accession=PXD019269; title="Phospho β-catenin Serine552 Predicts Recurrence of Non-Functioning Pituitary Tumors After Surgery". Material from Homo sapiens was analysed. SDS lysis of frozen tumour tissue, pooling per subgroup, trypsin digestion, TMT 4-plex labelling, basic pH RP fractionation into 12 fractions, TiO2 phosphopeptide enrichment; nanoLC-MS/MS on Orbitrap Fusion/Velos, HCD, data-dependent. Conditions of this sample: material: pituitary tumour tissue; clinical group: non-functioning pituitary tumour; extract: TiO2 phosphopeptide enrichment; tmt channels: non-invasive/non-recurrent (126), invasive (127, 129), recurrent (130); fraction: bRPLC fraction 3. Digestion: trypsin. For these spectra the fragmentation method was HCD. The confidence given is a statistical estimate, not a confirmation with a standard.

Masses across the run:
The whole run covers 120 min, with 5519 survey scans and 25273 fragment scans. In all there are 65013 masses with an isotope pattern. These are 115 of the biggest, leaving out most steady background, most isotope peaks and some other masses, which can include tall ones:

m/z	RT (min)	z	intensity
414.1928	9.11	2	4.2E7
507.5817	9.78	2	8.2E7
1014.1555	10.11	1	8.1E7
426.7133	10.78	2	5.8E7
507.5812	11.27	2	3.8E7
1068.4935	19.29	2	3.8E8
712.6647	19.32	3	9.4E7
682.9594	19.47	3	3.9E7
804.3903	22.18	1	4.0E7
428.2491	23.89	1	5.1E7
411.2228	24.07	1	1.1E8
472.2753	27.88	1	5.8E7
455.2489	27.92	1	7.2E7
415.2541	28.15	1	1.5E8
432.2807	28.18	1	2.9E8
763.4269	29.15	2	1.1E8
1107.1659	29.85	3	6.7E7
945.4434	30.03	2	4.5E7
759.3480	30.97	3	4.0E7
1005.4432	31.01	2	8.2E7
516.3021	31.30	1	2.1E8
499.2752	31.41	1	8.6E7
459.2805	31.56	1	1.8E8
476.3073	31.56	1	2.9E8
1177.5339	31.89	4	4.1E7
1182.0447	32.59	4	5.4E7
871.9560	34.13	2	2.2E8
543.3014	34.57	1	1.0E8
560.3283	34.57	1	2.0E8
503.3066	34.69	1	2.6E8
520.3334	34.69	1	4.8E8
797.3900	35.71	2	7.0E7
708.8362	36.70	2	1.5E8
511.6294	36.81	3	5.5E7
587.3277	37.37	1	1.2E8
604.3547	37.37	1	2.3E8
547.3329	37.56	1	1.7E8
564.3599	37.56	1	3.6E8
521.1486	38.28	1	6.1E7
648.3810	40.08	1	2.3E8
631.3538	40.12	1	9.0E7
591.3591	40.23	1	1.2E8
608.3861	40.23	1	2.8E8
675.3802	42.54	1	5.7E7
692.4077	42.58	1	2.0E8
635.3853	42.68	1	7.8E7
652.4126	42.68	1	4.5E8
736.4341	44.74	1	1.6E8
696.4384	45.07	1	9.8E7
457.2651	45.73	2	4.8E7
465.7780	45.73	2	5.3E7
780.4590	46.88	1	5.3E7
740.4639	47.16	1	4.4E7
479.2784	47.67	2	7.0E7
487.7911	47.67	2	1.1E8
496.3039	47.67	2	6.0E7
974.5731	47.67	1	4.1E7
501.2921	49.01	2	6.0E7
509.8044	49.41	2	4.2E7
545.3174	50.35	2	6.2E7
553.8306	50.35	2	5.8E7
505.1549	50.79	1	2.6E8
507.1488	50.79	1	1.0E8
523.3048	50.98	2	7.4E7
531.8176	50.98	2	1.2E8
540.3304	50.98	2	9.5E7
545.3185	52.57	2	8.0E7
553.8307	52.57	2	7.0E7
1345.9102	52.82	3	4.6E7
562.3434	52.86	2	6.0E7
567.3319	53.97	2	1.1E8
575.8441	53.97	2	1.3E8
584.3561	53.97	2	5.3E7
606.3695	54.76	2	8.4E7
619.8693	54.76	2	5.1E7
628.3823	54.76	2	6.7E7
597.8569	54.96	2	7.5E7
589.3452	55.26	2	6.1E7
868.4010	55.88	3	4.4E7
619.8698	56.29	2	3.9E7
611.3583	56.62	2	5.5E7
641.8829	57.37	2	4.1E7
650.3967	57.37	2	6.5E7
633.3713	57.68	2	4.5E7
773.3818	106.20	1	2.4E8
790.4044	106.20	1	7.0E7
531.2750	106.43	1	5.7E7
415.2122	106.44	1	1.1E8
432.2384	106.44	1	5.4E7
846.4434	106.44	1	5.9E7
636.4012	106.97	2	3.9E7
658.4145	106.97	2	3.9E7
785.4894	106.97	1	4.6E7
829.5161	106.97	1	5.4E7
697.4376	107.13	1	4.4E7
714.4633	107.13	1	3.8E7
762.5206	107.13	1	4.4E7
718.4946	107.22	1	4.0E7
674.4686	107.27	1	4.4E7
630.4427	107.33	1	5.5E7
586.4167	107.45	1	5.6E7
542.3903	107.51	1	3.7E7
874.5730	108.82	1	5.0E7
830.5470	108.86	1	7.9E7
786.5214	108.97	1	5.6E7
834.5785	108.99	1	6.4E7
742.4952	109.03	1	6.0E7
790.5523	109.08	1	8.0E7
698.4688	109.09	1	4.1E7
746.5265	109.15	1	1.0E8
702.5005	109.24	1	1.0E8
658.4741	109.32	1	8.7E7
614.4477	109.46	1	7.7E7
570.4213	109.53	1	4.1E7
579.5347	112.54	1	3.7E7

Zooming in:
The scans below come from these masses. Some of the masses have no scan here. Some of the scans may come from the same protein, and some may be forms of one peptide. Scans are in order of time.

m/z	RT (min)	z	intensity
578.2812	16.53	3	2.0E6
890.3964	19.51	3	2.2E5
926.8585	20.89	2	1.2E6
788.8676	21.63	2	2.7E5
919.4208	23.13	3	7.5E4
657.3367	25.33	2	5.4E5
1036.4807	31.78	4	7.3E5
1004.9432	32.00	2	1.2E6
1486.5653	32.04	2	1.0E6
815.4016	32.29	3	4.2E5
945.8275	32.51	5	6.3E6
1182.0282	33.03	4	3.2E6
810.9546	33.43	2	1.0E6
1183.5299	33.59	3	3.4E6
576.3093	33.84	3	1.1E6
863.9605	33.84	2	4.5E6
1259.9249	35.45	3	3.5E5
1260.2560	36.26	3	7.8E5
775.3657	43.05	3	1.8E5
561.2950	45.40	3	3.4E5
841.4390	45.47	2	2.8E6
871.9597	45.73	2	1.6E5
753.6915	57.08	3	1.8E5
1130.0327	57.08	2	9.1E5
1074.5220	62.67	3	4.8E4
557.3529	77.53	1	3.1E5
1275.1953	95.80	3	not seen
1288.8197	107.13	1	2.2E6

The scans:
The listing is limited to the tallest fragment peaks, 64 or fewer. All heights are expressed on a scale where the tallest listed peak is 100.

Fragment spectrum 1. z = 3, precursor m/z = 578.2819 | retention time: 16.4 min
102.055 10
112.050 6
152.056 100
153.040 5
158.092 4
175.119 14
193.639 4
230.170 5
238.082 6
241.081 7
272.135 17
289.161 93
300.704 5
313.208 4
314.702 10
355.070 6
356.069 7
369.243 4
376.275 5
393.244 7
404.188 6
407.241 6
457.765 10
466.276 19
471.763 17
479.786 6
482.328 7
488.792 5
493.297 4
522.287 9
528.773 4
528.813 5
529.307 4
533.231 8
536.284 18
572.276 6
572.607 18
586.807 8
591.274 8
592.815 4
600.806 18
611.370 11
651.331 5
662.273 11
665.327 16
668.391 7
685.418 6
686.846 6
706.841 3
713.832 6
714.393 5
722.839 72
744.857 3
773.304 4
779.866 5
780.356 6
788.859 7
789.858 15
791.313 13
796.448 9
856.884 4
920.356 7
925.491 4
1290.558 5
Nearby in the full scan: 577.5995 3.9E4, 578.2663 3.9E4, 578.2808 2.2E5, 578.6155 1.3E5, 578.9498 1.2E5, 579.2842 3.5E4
Putative IDs: {"[TMT6plex]-RLEGQEEEEDNR": "99%"}
Peaks accounted for:
289.161,y2
722.839,b10²⁺
536.284,b7²⁺
572.607,parent-NH3³⁺
600.806,b8²⁺
272.135,y2-NH3
471.763,b6²⁺
665.327,b9²⁺
175.119,y1
791.313,y6
662.273,y5
611.370,b3-NH3
102.055,immonium E
314.702,b3²⁺
796.448,b5-NH3
533.231,y4
920.356,y7
482.328,b2-NH3
668.391,b4-NH3
572.276,parent-H2O³⁺
407.241,b5²⁺
404.188,y3
713.832,b10-H2O²⁺
685.418,b4
779.866,b11²⁺
230.170,intact tag
158.092,y1-NH3
193.639,b1²⁺
925.491,b6-NH3
773.304,y6-H2O

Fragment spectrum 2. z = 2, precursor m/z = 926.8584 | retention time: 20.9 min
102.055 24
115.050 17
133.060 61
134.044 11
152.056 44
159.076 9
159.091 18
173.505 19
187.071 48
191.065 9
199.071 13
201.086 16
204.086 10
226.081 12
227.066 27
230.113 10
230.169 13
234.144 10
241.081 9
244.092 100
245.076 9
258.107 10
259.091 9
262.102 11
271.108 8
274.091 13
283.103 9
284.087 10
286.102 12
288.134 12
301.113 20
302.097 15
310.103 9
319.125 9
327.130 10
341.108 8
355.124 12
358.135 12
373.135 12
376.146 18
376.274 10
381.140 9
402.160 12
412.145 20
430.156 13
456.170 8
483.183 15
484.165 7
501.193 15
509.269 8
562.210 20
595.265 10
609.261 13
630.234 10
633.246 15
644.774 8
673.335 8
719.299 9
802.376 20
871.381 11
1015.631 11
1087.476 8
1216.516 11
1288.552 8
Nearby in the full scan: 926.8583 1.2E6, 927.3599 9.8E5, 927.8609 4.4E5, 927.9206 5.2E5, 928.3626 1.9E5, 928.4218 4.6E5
Putative IDs: no peptide assigned

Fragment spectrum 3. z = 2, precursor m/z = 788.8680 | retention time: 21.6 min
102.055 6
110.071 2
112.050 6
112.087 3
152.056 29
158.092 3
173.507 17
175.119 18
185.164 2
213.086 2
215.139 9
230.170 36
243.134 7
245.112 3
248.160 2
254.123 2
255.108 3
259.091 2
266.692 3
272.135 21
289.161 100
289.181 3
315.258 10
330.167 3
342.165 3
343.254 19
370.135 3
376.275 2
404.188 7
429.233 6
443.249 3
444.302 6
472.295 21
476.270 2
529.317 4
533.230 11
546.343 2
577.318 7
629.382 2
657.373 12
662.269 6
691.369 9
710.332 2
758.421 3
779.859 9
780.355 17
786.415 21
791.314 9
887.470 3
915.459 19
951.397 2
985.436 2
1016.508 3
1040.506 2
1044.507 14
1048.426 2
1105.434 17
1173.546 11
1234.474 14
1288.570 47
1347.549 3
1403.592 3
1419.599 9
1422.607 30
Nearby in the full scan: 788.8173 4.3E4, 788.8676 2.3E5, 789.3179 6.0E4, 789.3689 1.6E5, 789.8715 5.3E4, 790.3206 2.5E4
Against scan 1, this peptide measures about 156.10 Da lighter. Shared peaks include that scan's y1, y2, y3, y4, y5 and y6. Shifted by that mass: scan 1's b4 to 529.317 (b3 here).
Putative IDs: {"[TMT6plex]-LEGQEEEEDNR": "99%"}
Peaks accounted for:
289.161,y2
1288.570,b9
230.170,intact tag
786.415,b5
272.135,y2-NH3
472.295,b2
343.254,b1
915.459,b6
175.119,y1
780.355,parent-NH3²⁺
1105.434,y9
1044.507,b7
1234.474,y10
657.373,b4
1173.546,b8
533.230,y4
315.258,a1
779.859,parent-H2O²⁺
791.314,y6
404.188,y3
444.302,a2
662.269,y5
102.055,immonium E
529.317,b3
1016.508,a7
112.087,immonium R-NH3
158.092,y1-NH3
887.470,a6
758.421,a5
259.091,internal-EE
629.382,a4

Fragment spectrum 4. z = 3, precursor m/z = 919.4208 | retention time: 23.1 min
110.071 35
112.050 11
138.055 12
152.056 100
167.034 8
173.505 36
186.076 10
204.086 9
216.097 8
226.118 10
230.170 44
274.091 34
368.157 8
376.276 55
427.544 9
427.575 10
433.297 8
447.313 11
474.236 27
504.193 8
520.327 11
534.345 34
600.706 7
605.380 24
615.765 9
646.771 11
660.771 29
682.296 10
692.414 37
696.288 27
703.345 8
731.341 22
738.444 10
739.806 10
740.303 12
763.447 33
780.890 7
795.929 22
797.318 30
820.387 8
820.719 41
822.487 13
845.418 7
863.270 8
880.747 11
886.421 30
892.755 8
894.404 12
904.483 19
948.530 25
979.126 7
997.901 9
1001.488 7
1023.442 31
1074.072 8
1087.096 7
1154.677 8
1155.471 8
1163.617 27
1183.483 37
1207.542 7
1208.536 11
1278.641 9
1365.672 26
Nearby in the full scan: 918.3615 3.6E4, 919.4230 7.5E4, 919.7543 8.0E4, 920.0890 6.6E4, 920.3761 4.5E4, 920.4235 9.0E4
Putative IDs: {"[TMT6plex]-EDAGEYEC[Carbamidomethyl]HASN[Deamidated]SQGQASASAK[TMT6plex]": "99%"}
Peaks accounted for:
376.276,y1
230.170,intact tag
1183.483,b8
692.414,y5
110.071,immonium H
534.345,y3
763.447,y6
1023.442,b7
797.318,b12²⁺
660.771,b9²⁺
474.236,b2
1163.617,y10
696.288,b10²⁺
1365.672,y12
948.530,y8
605.380,y4
731.341,b5
894.404,b6
740.303,b11²⁺ isotope
447.313,y2
739.806,b11²⁺
1278.641,y11
703.345,a5
1155.471,b20²⁺
216.097,internal-SQ

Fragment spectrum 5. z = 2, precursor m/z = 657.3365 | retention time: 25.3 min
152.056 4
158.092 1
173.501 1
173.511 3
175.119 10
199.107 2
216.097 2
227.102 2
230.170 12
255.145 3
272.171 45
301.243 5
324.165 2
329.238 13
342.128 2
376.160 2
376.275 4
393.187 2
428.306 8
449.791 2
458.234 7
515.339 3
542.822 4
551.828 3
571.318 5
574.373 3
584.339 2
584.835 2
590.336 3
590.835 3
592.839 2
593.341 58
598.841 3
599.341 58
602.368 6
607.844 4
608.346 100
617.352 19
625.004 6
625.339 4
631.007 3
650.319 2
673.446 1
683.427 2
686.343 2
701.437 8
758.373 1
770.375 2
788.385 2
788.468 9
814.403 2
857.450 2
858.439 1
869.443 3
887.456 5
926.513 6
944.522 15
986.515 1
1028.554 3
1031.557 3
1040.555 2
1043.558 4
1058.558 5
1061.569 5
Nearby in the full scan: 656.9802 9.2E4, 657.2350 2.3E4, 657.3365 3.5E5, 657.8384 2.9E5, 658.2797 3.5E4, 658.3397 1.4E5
Putative IDs: {"[TMT6plex]-VVSSVSSS[Phospho]PR": "95%"}
Peaks accounted for:
608.346,parent-H3PO4²⁺
272.171,y2
944.522,b8-H3PO4
329.238,b1
230.170,intact tag
175.119,y1
788.468,b6
701.437,b5
428.306,b2
602.368,b4
301.243,a1
887.456,y9-H3PO4
255.145,y2-NH3
515.339,b3
574.373,a4
788.385,y8-H3PO4
683.427,b5-H2O
158.092,y1-NH3
673.446,a5

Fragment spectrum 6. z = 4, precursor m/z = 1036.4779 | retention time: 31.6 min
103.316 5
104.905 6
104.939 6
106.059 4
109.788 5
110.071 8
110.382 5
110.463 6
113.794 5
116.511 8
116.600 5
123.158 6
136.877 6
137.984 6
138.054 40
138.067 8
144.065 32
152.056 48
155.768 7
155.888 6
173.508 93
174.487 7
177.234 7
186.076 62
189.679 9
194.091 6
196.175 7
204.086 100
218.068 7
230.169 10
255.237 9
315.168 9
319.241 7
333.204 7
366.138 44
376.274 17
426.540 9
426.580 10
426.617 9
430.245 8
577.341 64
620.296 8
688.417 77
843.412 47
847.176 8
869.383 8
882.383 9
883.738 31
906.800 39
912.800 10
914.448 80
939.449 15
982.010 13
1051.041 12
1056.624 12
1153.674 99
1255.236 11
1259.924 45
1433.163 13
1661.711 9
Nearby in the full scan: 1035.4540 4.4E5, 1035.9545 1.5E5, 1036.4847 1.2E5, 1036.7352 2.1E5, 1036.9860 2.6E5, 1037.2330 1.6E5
Putative IDs: no reliable match

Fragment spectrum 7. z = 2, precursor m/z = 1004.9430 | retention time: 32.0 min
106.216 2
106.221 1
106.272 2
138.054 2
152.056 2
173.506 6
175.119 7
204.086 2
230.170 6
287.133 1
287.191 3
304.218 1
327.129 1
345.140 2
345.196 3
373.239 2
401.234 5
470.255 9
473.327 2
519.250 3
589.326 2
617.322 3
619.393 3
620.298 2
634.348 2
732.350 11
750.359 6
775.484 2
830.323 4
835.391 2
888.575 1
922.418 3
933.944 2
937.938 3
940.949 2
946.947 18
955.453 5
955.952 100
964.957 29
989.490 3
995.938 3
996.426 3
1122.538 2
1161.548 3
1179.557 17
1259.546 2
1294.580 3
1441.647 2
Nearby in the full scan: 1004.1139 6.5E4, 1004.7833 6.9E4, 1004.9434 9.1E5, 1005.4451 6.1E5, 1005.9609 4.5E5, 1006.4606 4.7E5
Putative IDs: {"[TMT6plex]-GNS[Phospho]FDGSLSSQTSQER": "99%"}
Peaks accounted for:
955.952,parent-H3PO4²⁺
1179.557,y11
732.350,b5-H3PO4
470.255,b3-H3PO4
175.119,y1
230.170,intact tag
401.234,b2
830.323,b5
287.191,b1
995.938,parent-H2O²⁺
922.418,y8
617.322,b4-H3PO4
1294.580,y12
996.426,parent-NH3²⁺
1161.548,y11-H2O
989.490,b8-H3PO4
519.250,y4
620.298,y5
1441.647,y13
1122.538,y10
373.239,a2
835.391,y7
345.140,internal-SQE
327.129,internal-SQE-H2O
287.133,y2-NH3

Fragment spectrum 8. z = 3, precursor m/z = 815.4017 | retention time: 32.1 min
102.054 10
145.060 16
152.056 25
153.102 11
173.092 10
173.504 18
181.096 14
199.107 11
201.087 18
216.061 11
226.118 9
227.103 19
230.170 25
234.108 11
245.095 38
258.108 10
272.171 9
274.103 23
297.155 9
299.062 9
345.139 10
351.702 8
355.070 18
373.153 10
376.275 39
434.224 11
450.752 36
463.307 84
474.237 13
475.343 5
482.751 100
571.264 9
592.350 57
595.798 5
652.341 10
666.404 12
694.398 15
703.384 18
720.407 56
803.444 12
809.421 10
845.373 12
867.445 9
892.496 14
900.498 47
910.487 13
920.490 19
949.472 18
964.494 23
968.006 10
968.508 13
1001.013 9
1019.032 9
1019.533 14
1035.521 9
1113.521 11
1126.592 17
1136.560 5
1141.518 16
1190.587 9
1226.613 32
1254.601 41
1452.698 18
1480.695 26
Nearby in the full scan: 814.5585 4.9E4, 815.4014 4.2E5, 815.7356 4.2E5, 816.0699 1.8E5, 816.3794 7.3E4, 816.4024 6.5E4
Putative IDs: {"SGEATDGARPQALPEPM[Oxidation]QESK[TMT6plex]": "98%"}
Peaks accounted for:
482.751,y6²⁺
463.307,y2
592.350,y3
720.407,y4
900.498,y6-CH4SO
1254.601,b13
376.275,y1
245.095,internal-PM[Oxidation]
450.752,y6-CH4SO²⁺
1226.613,a13
1480.695,b15
230.170,intact tag
274.103,b3
964.494,y6
227.103,internal-PE
201.087,internal-EA
703.384,y4-NH3
1452.698,a15
1126.592,y8-CH4SO
1141.518,b12
145.060,b2
474.237,y6-NH3²⁺
845.373,b9
803.444,y5-CH4SO
434.224,y5²⁺
199.107,internal-PE-CO
1113.521,a12
345.139,b4
373.153,internal-PM[Oxidation]Q
652.341,y9²⁺
258.108,internal-QE
102.054,immonium E
173.092,internal-AT
297.155,internal-PQA
226.118,internal-PQ
1190.587,y8
571.264,b12²⁺
867.445,y5
351.702,y4-H2O²⁺
595.798,y8²⁺

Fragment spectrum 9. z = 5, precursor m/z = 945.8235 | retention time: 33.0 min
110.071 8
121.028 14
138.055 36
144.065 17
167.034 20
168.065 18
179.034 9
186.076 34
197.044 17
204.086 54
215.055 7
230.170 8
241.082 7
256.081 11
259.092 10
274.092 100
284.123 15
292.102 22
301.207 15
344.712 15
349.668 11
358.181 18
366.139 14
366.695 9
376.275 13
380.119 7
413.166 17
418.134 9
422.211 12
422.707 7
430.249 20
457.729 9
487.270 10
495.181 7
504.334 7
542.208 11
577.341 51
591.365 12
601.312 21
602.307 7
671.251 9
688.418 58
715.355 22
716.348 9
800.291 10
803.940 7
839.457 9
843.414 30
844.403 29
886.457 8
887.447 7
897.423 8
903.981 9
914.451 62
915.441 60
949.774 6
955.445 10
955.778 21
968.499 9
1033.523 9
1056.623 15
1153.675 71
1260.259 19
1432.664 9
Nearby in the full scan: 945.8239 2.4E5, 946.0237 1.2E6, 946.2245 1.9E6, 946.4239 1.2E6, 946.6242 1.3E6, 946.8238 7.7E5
Putative IDs: no reliable match

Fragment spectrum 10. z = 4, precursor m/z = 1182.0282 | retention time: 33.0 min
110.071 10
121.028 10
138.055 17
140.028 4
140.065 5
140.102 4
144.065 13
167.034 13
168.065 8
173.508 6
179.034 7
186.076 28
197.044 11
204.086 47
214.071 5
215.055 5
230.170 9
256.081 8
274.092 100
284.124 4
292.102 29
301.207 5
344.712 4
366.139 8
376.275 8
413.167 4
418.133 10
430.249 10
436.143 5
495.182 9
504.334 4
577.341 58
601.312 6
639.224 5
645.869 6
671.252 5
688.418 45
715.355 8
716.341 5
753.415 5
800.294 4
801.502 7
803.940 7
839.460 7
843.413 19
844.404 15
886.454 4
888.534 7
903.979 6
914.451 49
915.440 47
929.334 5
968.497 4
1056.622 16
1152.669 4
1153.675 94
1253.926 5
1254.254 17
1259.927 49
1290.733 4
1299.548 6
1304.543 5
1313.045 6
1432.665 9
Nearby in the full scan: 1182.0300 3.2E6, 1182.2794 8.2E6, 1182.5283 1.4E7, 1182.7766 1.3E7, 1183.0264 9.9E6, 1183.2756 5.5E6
Putative IDs: {"[TMT6plex]-AEGNNQAPGEEEEEEEEATNTHPPASLPSQK[TMT6plex] with O-linked sugar of composition HexNAc1Hex1NeuAc2 (+947.323 Da) (unlocalised)": "90%"}
Peaks accounted for:
274.092,NeuAc-H2O
1153.675,y9
577.341,y9²⁺
1259.927,Y0³⁺
914.451,b7
204.086,HexNAc
688.418,y4
292.102,NeuAc
186.076,HexNAc-H2O
843.413,b6
138.055,HexNAc fragment
1056.622,y8
144.065,HexNAc fragment
110.071,immonium H
430.249,b2
230.170,intact tag
1432.665,y24²⁺
376.275,y1
715.355,b5
168.065,HexNAc-2H2O
366.139,HexHexNAc
839.460,y14²⁺
801.502,y5
888.534,y6
803.940,y13²⁺
601.312,b4
645.869,y10²⁺
1313.045,b22²⁺
903.979,y15²⁺
301.207,b1
1304.543,b22-NH3²⁺
753.415,y12²⁺
671.252,internal-PGEEEE
886.454,a7
284.124,internal-PGE
344.712,y4²⁺
413.167,internal-PGEE
968.497,y16²⁺
504.334,y2
1290.733,y10

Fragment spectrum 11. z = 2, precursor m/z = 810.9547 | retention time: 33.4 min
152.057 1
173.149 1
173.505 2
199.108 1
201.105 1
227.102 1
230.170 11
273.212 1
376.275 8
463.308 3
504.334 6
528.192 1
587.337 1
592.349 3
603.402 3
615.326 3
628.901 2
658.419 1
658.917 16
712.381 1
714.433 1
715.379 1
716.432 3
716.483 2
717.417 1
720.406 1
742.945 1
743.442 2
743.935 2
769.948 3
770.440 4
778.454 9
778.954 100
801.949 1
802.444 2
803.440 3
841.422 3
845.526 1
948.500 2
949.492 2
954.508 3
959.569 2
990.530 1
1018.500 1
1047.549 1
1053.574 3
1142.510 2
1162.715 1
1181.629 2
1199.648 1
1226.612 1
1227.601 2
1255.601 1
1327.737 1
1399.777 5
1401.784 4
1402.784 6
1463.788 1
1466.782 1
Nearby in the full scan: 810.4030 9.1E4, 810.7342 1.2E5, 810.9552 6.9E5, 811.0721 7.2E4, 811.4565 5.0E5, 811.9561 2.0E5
Putative IDs: {"[Acetyl]-M[Oxidation]DK[TMT6plex]NELVQK[TMT6plex]": "99%"}
Peaks accounted for:
778.954,parent-CH4SO²⁺
658.917,y7²⁺
230.170,intact tag
376.275,y1
504.334,y2
954.508,b6-CH4SO
1053.574,b7-CH4SO
716.432,y8²⁺
841.422,b5-CH4SO
603.402,y3
716.483,y4
1181.629,b8-CH4SO
802.444,parent-NH3²⁺
959.569,y6
801.949,parent-H2O²⁺
845.526,y5
1018.500,b6
712.381,b4-CH4SO

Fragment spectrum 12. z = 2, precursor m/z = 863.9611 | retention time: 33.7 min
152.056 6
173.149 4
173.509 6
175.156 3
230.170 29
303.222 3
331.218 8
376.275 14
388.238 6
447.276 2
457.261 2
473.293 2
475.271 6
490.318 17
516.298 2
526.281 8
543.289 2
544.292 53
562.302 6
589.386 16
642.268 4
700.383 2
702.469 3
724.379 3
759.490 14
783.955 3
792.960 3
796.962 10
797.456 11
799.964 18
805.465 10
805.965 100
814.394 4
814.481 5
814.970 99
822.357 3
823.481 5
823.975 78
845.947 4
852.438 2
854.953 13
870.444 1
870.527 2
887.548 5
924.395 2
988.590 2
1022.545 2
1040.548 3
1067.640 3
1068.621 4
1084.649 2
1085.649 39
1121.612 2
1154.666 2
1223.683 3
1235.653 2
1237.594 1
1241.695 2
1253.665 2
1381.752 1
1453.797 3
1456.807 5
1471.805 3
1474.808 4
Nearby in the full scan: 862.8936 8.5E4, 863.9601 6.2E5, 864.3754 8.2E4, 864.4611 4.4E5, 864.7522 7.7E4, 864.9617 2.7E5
Putative IDs: {"[TMT6plex]-TGSS[Phospho]PTQGIVNK[TMT6plex]": "99%"}
Peaks accounted for:
814.970,parent-H3PO4²⁺
544.292,b4-H3PO4
1085.649,y8
230.170,intact tag
490.318,y2
589.386,y3
759.490,y5
376.275,y1
854.953,parent-H2O²⁺
331.218,b1
475.271,b3
388.238,b2
887.548,y6
1068.621,y8-NH3
642.268,b4
1067.640,y8-H2O
702.469,y4
1040.548,b9-H3PO4
822.357,b6-H2O
303.222,a1
1154.666,y9-H3PO4
447.276,a3
988.590,y7
1253.665,b11-H3PO4
1241.695,y10-H3PO4
473.293,y2-NH3
457.261,b3-H2O
870.527,y6-NH3
1237.594,b10
870.444,b7-H3PO4

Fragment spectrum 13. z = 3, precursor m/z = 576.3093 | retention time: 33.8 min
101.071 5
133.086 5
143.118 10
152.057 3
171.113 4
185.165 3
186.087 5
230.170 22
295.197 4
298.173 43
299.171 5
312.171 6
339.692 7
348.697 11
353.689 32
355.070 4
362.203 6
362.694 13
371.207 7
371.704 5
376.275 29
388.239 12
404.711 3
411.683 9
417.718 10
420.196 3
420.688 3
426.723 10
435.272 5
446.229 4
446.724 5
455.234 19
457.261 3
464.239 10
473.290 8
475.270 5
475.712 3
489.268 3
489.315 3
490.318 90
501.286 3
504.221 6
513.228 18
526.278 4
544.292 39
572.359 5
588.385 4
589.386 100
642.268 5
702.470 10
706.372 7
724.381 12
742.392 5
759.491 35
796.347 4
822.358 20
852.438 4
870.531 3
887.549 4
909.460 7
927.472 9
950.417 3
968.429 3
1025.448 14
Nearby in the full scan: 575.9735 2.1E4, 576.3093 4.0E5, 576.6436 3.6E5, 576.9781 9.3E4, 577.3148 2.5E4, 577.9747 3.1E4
The same neutral mass as scan 12, at another charge and at about the same time. Recurring here: that scan's b3, b4, y1, y2, y3, y4, y5 and y6.
Putative IDs: {"[TMT6plex]-TGSS[Phospho]PTQGIVNK[TMT6plex]": "98%"}
Peaks accounted for:
589.386,y3
490.318,y2
544.292,b4-H3PO4
759.491,y5
376.275,y1
230.170,intact tag
822.358,b6-H2O
1025.448,b8
388.239,b2
143.118,internal-GI-CO
702.470,y4
927.472,b8-H3PO4
473.290,y2-NH3
572.359,y3-NH3
742.392,b6-H3PO4
186.087,internal-QG
475.270,b3
299.171,internal-QGI
642.268,b4
101.071,immonium Q
295.197,y3²⁺
171.113,internal-GI
887.549,y6
870.531,y6-NH3
950.417,b7-H2O
457.261,b3-H2O
968.429,b7

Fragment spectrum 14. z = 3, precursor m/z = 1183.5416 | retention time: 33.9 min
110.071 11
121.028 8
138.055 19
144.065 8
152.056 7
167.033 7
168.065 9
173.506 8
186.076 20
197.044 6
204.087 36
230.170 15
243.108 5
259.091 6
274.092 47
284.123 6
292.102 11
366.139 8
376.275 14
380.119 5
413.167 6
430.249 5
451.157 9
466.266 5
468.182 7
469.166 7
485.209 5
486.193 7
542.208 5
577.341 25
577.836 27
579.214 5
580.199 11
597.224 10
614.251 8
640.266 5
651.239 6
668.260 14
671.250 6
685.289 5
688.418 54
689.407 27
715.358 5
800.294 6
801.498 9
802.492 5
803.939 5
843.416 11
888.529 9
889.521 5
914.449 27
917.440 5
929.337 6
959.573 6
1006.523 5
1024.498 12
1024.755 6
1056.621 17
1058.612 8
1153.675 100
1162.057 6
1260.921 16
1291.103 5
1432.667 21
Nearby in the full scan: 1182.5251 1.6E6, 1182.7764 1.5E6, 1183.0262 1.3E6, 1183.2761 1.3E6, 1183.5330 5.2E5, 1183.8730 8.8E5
Putative IDs: {"AEGNNQAPGEEEEEEEEATNTHPPASLPSQK[TMT6plex]": "90%"}
Peaks accounted for:
1153.675,y9
688.418,y4
577.341,y9²⁺
1432.667,y24²⁺
1056.621,y8
230.170,intact tag
668.260,b7-NH3
376.275,y1
1024.498,y17-NH3²⁺
110.071,immonium H
597.224,b6-NH3
888.529,y6
801.498,y5
614.251,b6
486.193,b5
469.166,b5-NH3
468.182,b5-H2O
959.573,y7
413.167,internal-PGEE
1162.057,y19²⁺
259.091,internal-EE
284.123,internal-PGE
671.250,internal-PGEEEE
542.208,internal-PGEEE
243.108,internal-NQ
685.289,b7
1291.103,y21²⁺
466.266,internal-PPASL
803.939,y13²⁺

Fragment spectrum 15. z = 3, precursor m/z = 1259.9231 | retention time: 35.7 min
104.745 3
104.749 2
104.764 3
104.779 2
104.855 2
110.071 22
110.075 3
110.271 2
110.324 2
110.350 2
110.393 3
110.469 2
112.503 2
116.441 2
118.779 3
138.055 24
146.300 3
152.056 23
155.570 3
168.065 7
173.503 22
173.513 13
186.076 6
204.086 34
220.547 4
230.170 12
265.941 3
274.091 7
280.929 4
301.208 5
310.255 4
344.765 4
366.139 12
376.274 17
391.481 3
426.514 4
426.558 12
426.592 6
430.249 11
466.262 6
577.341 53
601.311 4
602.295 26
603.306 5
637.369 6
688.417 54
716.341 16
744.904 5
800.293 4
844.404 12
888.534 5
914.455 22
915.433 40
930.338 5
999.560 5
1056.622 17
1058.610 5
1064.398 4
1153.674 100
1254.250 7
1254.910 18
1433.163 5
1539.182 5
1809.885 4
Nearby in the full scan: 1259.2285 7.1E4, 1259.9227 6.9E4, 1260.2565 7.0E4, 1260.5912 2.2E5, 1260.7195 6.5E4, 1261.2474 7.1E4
Relative to scan 14, this peptide measures about 229.14 Da heavier. Shared peaks include that scan's y1, y4, y6, y8, y9 and y9²⁺. Shifted by that mass: scan 14's b7 to 914.455.
Putative IDs: {"[TMT6plex]-AEGNNQAPGEEEEEEEEATNTHPPASLPSQK[TMT6plex]": "90%"}
Peaks accounted for:
1153.674,y9
688.417,y4
577.341,y9²⁺
914.455,b7
110.071,immonium H
1056.622,y8
376.274,y1
230.170,intact tag
430.249,b2
1254.250,parent-NH3³⁺
466.262,internal-PPASL
888.534,y6
301.208,b1
744.904,y12-NH3²⁺
601.311,b4

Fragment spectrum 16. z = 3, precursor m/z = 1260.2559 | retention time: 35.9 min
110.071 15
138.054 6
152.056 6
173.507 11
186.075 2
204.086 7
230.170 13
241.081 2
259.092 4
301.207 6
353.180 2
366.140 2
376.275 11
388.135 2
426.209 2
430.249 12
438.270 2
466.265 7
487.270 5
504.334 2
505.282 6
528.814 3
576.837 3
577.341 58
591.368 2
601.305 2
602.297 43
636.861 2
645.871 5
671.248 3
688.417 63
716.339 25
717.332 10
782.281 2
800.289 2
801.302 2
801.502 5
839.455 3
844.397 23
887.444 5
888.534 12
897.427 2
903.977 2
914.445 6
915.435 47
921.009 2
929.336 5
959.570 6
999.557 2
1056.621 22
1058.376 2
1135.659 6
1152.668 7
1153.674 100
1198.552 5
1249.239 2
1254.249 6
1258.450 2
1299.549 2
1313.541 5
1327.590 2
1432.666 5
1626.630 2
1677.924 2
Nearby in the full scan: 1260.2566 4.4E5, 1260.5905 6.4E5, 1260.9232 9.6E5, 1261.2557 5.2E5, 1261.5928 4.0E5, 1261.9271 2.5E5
Relative to scan 15, the neutral mass is about 1.00 Da heavier. Shared peaks include scan 15's b1, b2, y1, y4, y6, y8, y9 and y9²⁺. Shifted by that mass: scan 15's b4 to 602.297, b7 to 915.435.
Putative IDs: {"[TMT6plex]-AEGN[Deamidated]NQAPGEEEEEEEEATNTHPPASLPSQK[TMT6plex]": "90%", "[TMT6plex]-AEGNN[Deamidated]QAPGEEEEEEEEATNTHPPASLPSQK[TMT6plex]": "10%"}
The peaks do not settle the modification site.
Peaks accounted for under the best match:
1153.674,y9
688.417,y4
577.341,y9²⁺
915.435,b7
602.297,b4
716.339,b5
844.397,b6
1056.621,y8
110.071,immonium H
230.170,intact tag
430.249,b2
888.534,y6
376.275,y1
466.265,internal-PPASL
1254.249,parent-H2O³⁺
959.570,y7
301.207,b1
1135.659,y9-H2O
887.444,a7
1313.541,b22²⁺
487.270,b3
801.502,y5
1432.666,y24²⁺
1198.552,b10
645.871,y10²⁺
259.092,internal-EE
839.455,y14²⁺
671.248,internal-PGEEEE
528.814,y8²⁺
504.334,y2
388.135,internal-EEE
241.081,internal-EE-H2O
636.861,y10-H2O²⁺
897.427,b7-H2O
591.368,y3
1327.590,b11
903.977,y15²⁺
353.180,internal-PPAS

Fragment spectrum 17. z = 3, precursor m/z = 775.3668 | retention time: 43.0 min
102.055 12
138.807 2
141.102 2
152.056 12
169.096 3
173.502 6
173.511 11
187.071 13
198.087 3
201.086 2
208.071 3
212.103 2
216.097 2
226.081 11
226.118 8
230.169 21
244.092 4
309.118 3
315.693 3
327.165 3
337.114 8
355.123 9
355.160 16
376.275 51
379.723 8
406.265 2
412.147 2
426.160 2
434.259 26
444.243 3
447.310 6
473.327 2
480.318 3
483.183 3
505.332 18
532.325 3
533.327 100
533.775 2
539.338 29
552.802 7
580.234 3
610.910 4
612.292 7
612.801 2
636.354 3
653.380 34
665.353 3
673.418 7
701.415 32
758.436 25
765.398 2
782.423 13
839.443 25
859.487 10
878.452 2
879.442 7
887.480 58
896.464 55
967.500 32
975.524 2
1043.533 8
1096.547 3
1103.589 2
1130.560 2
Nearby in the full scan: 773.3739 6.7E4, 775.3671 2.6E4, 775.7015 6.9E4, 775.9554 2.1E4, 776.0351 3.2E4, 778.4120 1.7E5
Putative IDs: {"[TMT6plex]-GFVPAGESS[Phospho]SEAGGENYK[TMT6plex]": "55%", "[TMT6plex]-GFVPAGES[Phospho]SSEAGGENYK[TMT6plex]": "35%", "[TMT6plex]-GFVPAGESSS[Phospho]EAGGENYK[TMT6plex]": "10%"}
The peaks do not settle the modification site.
Peaks accounted for under the best match:
533.327,b3
887.480,b7
896.464,y6
376.275,y1
653.380,y3
967.500,y7
701.415,b5
539.338,y2
434.259,b2
839.443,y5
758.436,b6
230.169,intact tag
505.332,a3
355.160,internal-PAGE
187.071,internal-GE
782.423,y4
102.055,immonium E
226.081,internal-EN-H2O
859.487,a7
226.118,internal-PAG
1043.533,b9-H3PO4
879.442,y6-NH3
673.418,a5
244.092,internal-EN
636.354,y3-NH3
169.096,internal-PA
1096.547,y8
201.086,internal-EA
765.398,y4-NH3
1130.560,b10-H3PO4
141.102,internal-PA-CO
406.265,a2
878.452,y6-H2O
216.097,internal-EN-CO

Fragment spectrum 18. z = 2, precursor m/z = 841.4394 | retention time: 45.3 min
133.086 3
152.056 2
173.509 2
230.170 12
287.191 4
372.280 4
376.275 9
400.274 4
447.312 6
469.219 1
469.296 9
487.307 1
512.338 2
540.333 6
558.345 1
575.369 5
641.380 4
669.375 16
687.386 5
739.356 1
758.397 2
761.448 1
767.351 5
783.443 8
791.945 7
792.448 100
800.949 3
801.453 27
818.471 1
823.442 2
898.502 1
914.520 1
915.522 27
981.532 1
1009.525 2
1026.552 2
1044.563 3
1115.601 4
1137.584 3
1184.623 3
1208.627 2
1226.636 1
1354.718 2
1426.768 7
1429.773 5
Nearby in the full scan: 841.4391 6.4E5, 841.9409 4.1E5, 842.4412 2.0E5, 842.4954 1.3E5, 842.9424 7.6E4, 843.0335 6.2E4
Putative IDs: {"[TMT6plex]-GLS[Phospho]AEPGWQAK[TMT6plex]": "99%"}
Peaks accounted for:
792.448,parent-H3PO4²⁺
915.522,y6
669.375,b5-H3PO4
230.170,intact tag
469.296,b3-H3PO4
376.275,y1
447.312,y2
540.333,b4-H3PO4
767.351,b5
575.369,y3
400.274,b2
1115.601,y8
287.191,b1
372.280,a2
1184.623,y9-H3PO4
1137.584,b9-H3PO4
1044.563,y7
1026.552,y7-H2O
1208.627,b10-H3PO4
1009.525,b8-H3PO4
823.442,b7-H3PO4
558.345,y3-NH3
818.471,y5
761.448,y4
469.219,internal-PGWQ
739.356,a5
898.502,y6-NH3

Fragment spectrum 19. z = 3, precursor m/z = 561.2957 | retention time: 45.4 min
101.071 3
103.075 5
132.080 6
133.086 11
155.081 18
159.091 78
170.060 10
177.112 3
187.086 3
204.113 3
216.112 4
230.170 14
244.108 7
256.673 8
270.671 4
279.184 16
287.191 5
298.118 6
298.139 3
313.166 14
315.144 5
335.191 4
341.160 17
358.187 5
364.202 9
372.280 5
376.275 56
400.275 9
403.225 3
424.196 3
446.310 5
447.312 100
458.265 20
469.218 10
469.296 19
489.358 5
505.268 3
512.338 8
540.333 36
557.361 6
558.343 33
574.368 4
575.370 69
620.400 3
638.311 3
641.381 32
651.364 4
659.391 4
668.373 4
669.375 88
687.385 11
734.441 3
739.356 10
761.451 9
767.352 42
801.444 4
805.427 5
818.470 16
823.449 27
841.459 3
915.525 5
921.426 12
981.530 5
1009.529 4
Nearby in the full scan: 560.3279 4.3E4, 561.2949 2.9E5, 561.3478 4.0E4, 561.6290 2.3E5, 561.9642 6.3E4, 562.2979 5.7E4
The same neutral mass as scan 18, at another charge and at about the same time. Recurring here: that scan's b2, b5, y1, y2, y3, y4, y5 and y6.
Putative IDs: {"[TMT6plex]-GLS[Phospho]AEPGWQAK[TMT6plex]": "99%"}
Peaks accounted for:
447.312,y2
669.375,b5-H3PO4
159.091,immonium W
575.370,y3
376.275,y1
767.352,b5
540.333,b4-H3PO4
558.343,y3-NH3
823.449,b7-H3PO4
458.265,y6²⁺
469.296,b3-H3PO4
155.081,internal-PG
341.160,internal-PGW
818.470,y5
230.170,intact tag
921.426,b7
469.218,internal-PGWQ
739.356,a5
761.451,y4
400.275,b2
244.108,internal-GW
557.361,y3-H2O
372.280,a2
915.525,y6
287.191,b1
315.144,internal-WQ
801.444,y5-NH3
216.112,internal-GW-CO
1009.529,b8-H3PO4
101.071,immonium Q
638.311,b4
298.139,internal-AEP

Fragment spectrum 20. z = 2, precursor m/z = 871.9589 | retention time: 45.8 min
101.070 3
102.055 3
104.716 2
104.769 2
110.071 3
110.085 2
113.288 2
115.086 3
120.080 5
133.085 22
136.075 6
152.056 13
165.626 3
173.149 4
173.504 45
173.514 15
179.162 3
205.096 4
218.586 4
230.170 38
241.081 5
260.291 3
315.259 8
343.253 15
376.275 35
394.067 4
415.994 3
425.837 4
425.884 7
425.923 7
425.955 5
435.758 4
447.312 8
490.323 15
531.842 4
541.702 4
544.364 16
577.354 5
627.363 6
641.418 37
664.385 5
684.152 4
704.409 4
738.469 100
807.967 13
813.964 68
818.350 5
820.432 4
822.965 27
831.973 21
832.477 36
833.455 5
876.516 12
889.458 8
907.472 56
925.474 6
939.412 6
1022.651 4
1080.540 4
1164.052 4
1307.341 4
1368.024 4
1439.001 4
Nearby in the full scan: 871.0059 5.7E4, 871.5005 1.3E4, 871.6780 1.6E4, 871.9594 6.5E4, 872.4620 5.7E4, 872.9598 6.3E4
Putative IDs: {"[TMT6plex]-LFSSSSS[Phospho]PPPAK[TMT6plex]": "40%", "[TMT6plex]-LFSSS[Phospho]SSPPPAK[TMT6plex]": "30%", "[TMT6plex]-LFSSSS[Phospho]SPPPAK[TMT6plex]": "30%"}
The peaks do not settle the modification site.
Peaks accounted for under the best match:
738.469,y5
907.472,b7-H3PO4
230.170,intact tag
641.418,y4
376.275,y1
822.965,parent-H3PO4²⁺
544.364,y3
343.253,b1
490.323,b2
315.259,a1
447.312,y2
577.354,b3
120.080,immonium F
664.385,b4
820.432,b6-H2O

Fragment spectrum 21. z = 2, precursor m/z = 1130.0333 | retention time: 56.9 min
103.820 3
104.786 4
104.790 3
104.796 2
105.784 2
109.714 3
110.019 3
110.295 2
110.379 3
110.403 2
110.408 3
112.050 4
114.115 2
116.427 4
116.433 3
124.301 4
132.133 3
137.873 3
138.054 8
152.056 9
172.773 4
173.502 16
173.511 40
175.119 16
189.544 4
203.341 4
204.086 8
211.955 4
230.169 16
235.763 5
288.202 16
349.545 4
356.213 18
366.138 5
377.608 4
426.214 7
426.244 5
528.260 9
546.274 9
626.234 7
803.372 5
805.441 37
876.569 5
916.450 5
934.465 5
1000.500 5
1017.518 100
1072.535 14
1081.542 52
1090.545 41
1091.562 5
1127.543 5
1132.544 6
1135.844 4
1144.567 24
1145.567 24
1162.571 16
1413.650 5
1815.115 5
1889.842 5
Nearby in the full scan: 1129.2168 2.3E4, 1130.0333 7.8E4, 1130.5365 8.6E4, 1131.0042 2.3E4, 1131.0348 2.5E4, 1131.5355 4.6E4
Putative IDs: {"[TMT6plex]-GS[Phospho]GDTSSLIDPDTSLSELR": "90%"}
Peaks accounted for:
1017.518,y9
805.441,y7
1144.567,b10-H3PO4
1145.567,b10-H3PO4 isotope
356.213,b2-H3PO4
288.202,y2
230.169,intact tag
175.119,y1
528.260,b4-H3PO4
626.234,b4
1132.544,y10
916.450,b8-H3PO4
803.372,b7-H3PO4
1000.500,y9-NH3

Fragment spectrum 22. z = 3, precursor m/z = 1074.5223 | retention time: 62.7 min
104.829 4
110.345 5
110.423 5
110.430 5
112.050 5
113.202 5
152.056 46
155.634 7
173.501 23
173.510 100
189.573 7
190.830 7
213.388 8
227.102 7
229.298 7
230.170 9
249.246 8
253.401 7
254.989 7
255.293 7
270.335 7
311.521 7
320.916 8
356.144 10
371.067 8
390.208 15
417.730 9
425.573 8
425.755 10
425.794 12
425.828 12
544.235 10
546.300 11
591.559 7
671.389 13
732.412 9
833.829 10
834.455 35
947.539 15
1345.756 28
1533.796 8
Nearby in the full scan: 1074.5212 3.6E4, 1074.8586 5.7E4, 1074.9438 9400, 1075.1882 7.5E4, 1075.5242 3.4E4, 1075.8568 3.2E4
Putative IDs: {"[TMT6plex]-VLDNYLTSPLPEEVDETSAEDEGVSQR": "60%", "other": "40%"}
Peaks accounted for:
834.455,b5
1345.756,b10
390.208,y3
947.539,b6
671.389,b4
546.300,y5
356.144,internal-PEE
230.170,intact tag

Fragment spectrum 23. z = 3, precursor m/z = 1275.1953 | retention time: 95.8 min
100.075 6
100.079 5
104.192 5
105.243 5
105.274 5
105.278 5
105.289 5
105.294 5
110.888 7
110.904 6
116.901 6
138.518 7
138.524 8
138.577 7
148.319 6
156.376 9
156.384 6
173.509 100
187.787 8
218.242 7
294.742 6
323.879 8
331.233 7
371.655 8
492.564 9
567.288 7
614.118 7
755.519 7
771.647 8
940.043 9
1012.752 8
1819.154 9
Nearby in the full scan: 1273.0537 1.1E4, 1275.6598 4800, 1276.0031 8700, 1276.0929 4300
Putative IDs: unknown

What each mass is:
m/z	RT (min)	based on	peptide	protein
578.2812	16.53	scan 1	[TMT6plex]-RLEGQEEEEDNR	CHGA
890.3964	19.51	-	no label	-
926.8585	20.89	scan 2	no label	-
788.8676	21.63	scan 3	[TMT6plex]-LEGQEEEEDNR	CHGA
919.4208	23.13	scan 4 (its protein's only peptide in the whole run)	[TMT6plex]-EDAGEYEC[Carbamidomethyl]HASN[Deamidated]SQGQASASAK[TMT6plex]	IGFBP7 (rests on one peptide)
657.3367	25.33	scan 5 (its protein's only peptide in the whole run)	[TMT6plex]-VVSSVSSS[Phospho]PR	KDM5A (rests on one peptide)
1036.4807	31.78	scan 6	no label	-
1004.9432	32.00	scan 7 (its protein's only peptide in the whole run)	[TMT6plex]-GNS[Phospho]FDGSLSSQTSQER	UNC80 (rests on one peptide)
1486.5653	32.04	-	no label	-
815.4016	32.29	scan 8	SGEATDGARPQALPEPM[Oxidation]QESK[TMT6plex]	CHGA
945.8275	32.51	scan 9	no label	-
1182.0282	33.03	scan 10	[TMT6plex]-AEGNNQAPGEEEEEEEEATNTHPPASLPSQK[TMT6plex] with O-linked sugar of composition HexNAc1Hex1NeuAc2 (+947.323 Da) (unlocalised)	CHGA
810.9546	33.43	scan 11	[Acetyl]-M[Oxidation]DK[TMT6plex]NELVQK[TMT6plex]	YWHAZ
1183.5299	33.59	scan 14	AEGNNQAPGEEEEEEEEATNTHPPASLPSQK[TMT6plex]	CHGA
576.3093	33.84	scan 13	[TMT6plex]-TGSS[Phospho]PTQGIVNK[TMT6plex]	MAPK8IP3
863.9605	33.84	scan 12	[TMT6plex]-TGSS[Phospho]PTQGIVNK[TMT6plex]	MAPK8IP3
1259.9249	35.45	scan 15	[TMT6plex]-AEGNNQAPGEEEEEEEEATNTHPPASLPSQK[TMT6plex]	CHGA
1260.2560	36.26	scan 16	[TMT6plex]-AEGN[Deamidated]NQAPGEEEEEEEEATNTHPPASLPSQK[TMT6plex] (site uncertain)	CHGA
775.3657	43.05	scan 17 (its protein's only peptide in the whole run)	[TMT6plex]-GFVPAGESS[Phospho]SEAGGENYK[TMT6plex] (site uncertain)	LTBP1 (rests on one peptide)
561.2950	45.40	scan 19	[TMT6plex]-GLS[Phospho]AEPGWQAK[TMT6plex]	CHGA
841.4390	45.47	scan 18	[TMT6plex]-GLS[Phospho]AEPGWQAK[TMT6plex]	CHGA
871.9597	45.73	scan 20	[TMT6plex]-LFSSSSS[Phospho]PPPAK[TMT6plex] (site uncertain)	MAPK8IP3
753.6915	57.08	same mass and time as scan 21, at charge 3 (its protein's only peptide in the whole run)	[TMT6plex]-GS[Phospho]GDTSSLIDPDTSLSELR	LRRFIP2 (rests on one peptide)
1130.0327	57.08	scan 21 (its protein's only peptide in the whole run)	[TMT6plex]-GS[Phospho]GDTSSLIDPDTSLSELR	LRRFIP2 (rests on one peptide)
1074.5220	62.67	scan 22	[TMT6plex]-VLDNYLTSPLPEEVDETSAEDEGVSQR (uncertain)	CLIC1, if the peptide is right
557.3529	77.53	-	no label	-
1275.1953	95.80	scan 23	no label	-
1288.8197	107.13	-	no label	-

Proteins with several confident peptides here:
- Scans 1, 3, 8, 10, 14, 15, 16, 18 and 19: 5 peptides of Chromogranin-A (CHGA, P10645). These scans cover residues 142-193, 216-226 and 357-368 of its 457 residues.
- Scans 12, 13 and 20: 2 peptides of C-Jun-amino-terminal kinase-interacting protein 3 (MAPK8IP3, Q9UPT6). These scans cover residues 362-373 and 579-590 of its 1336 residues.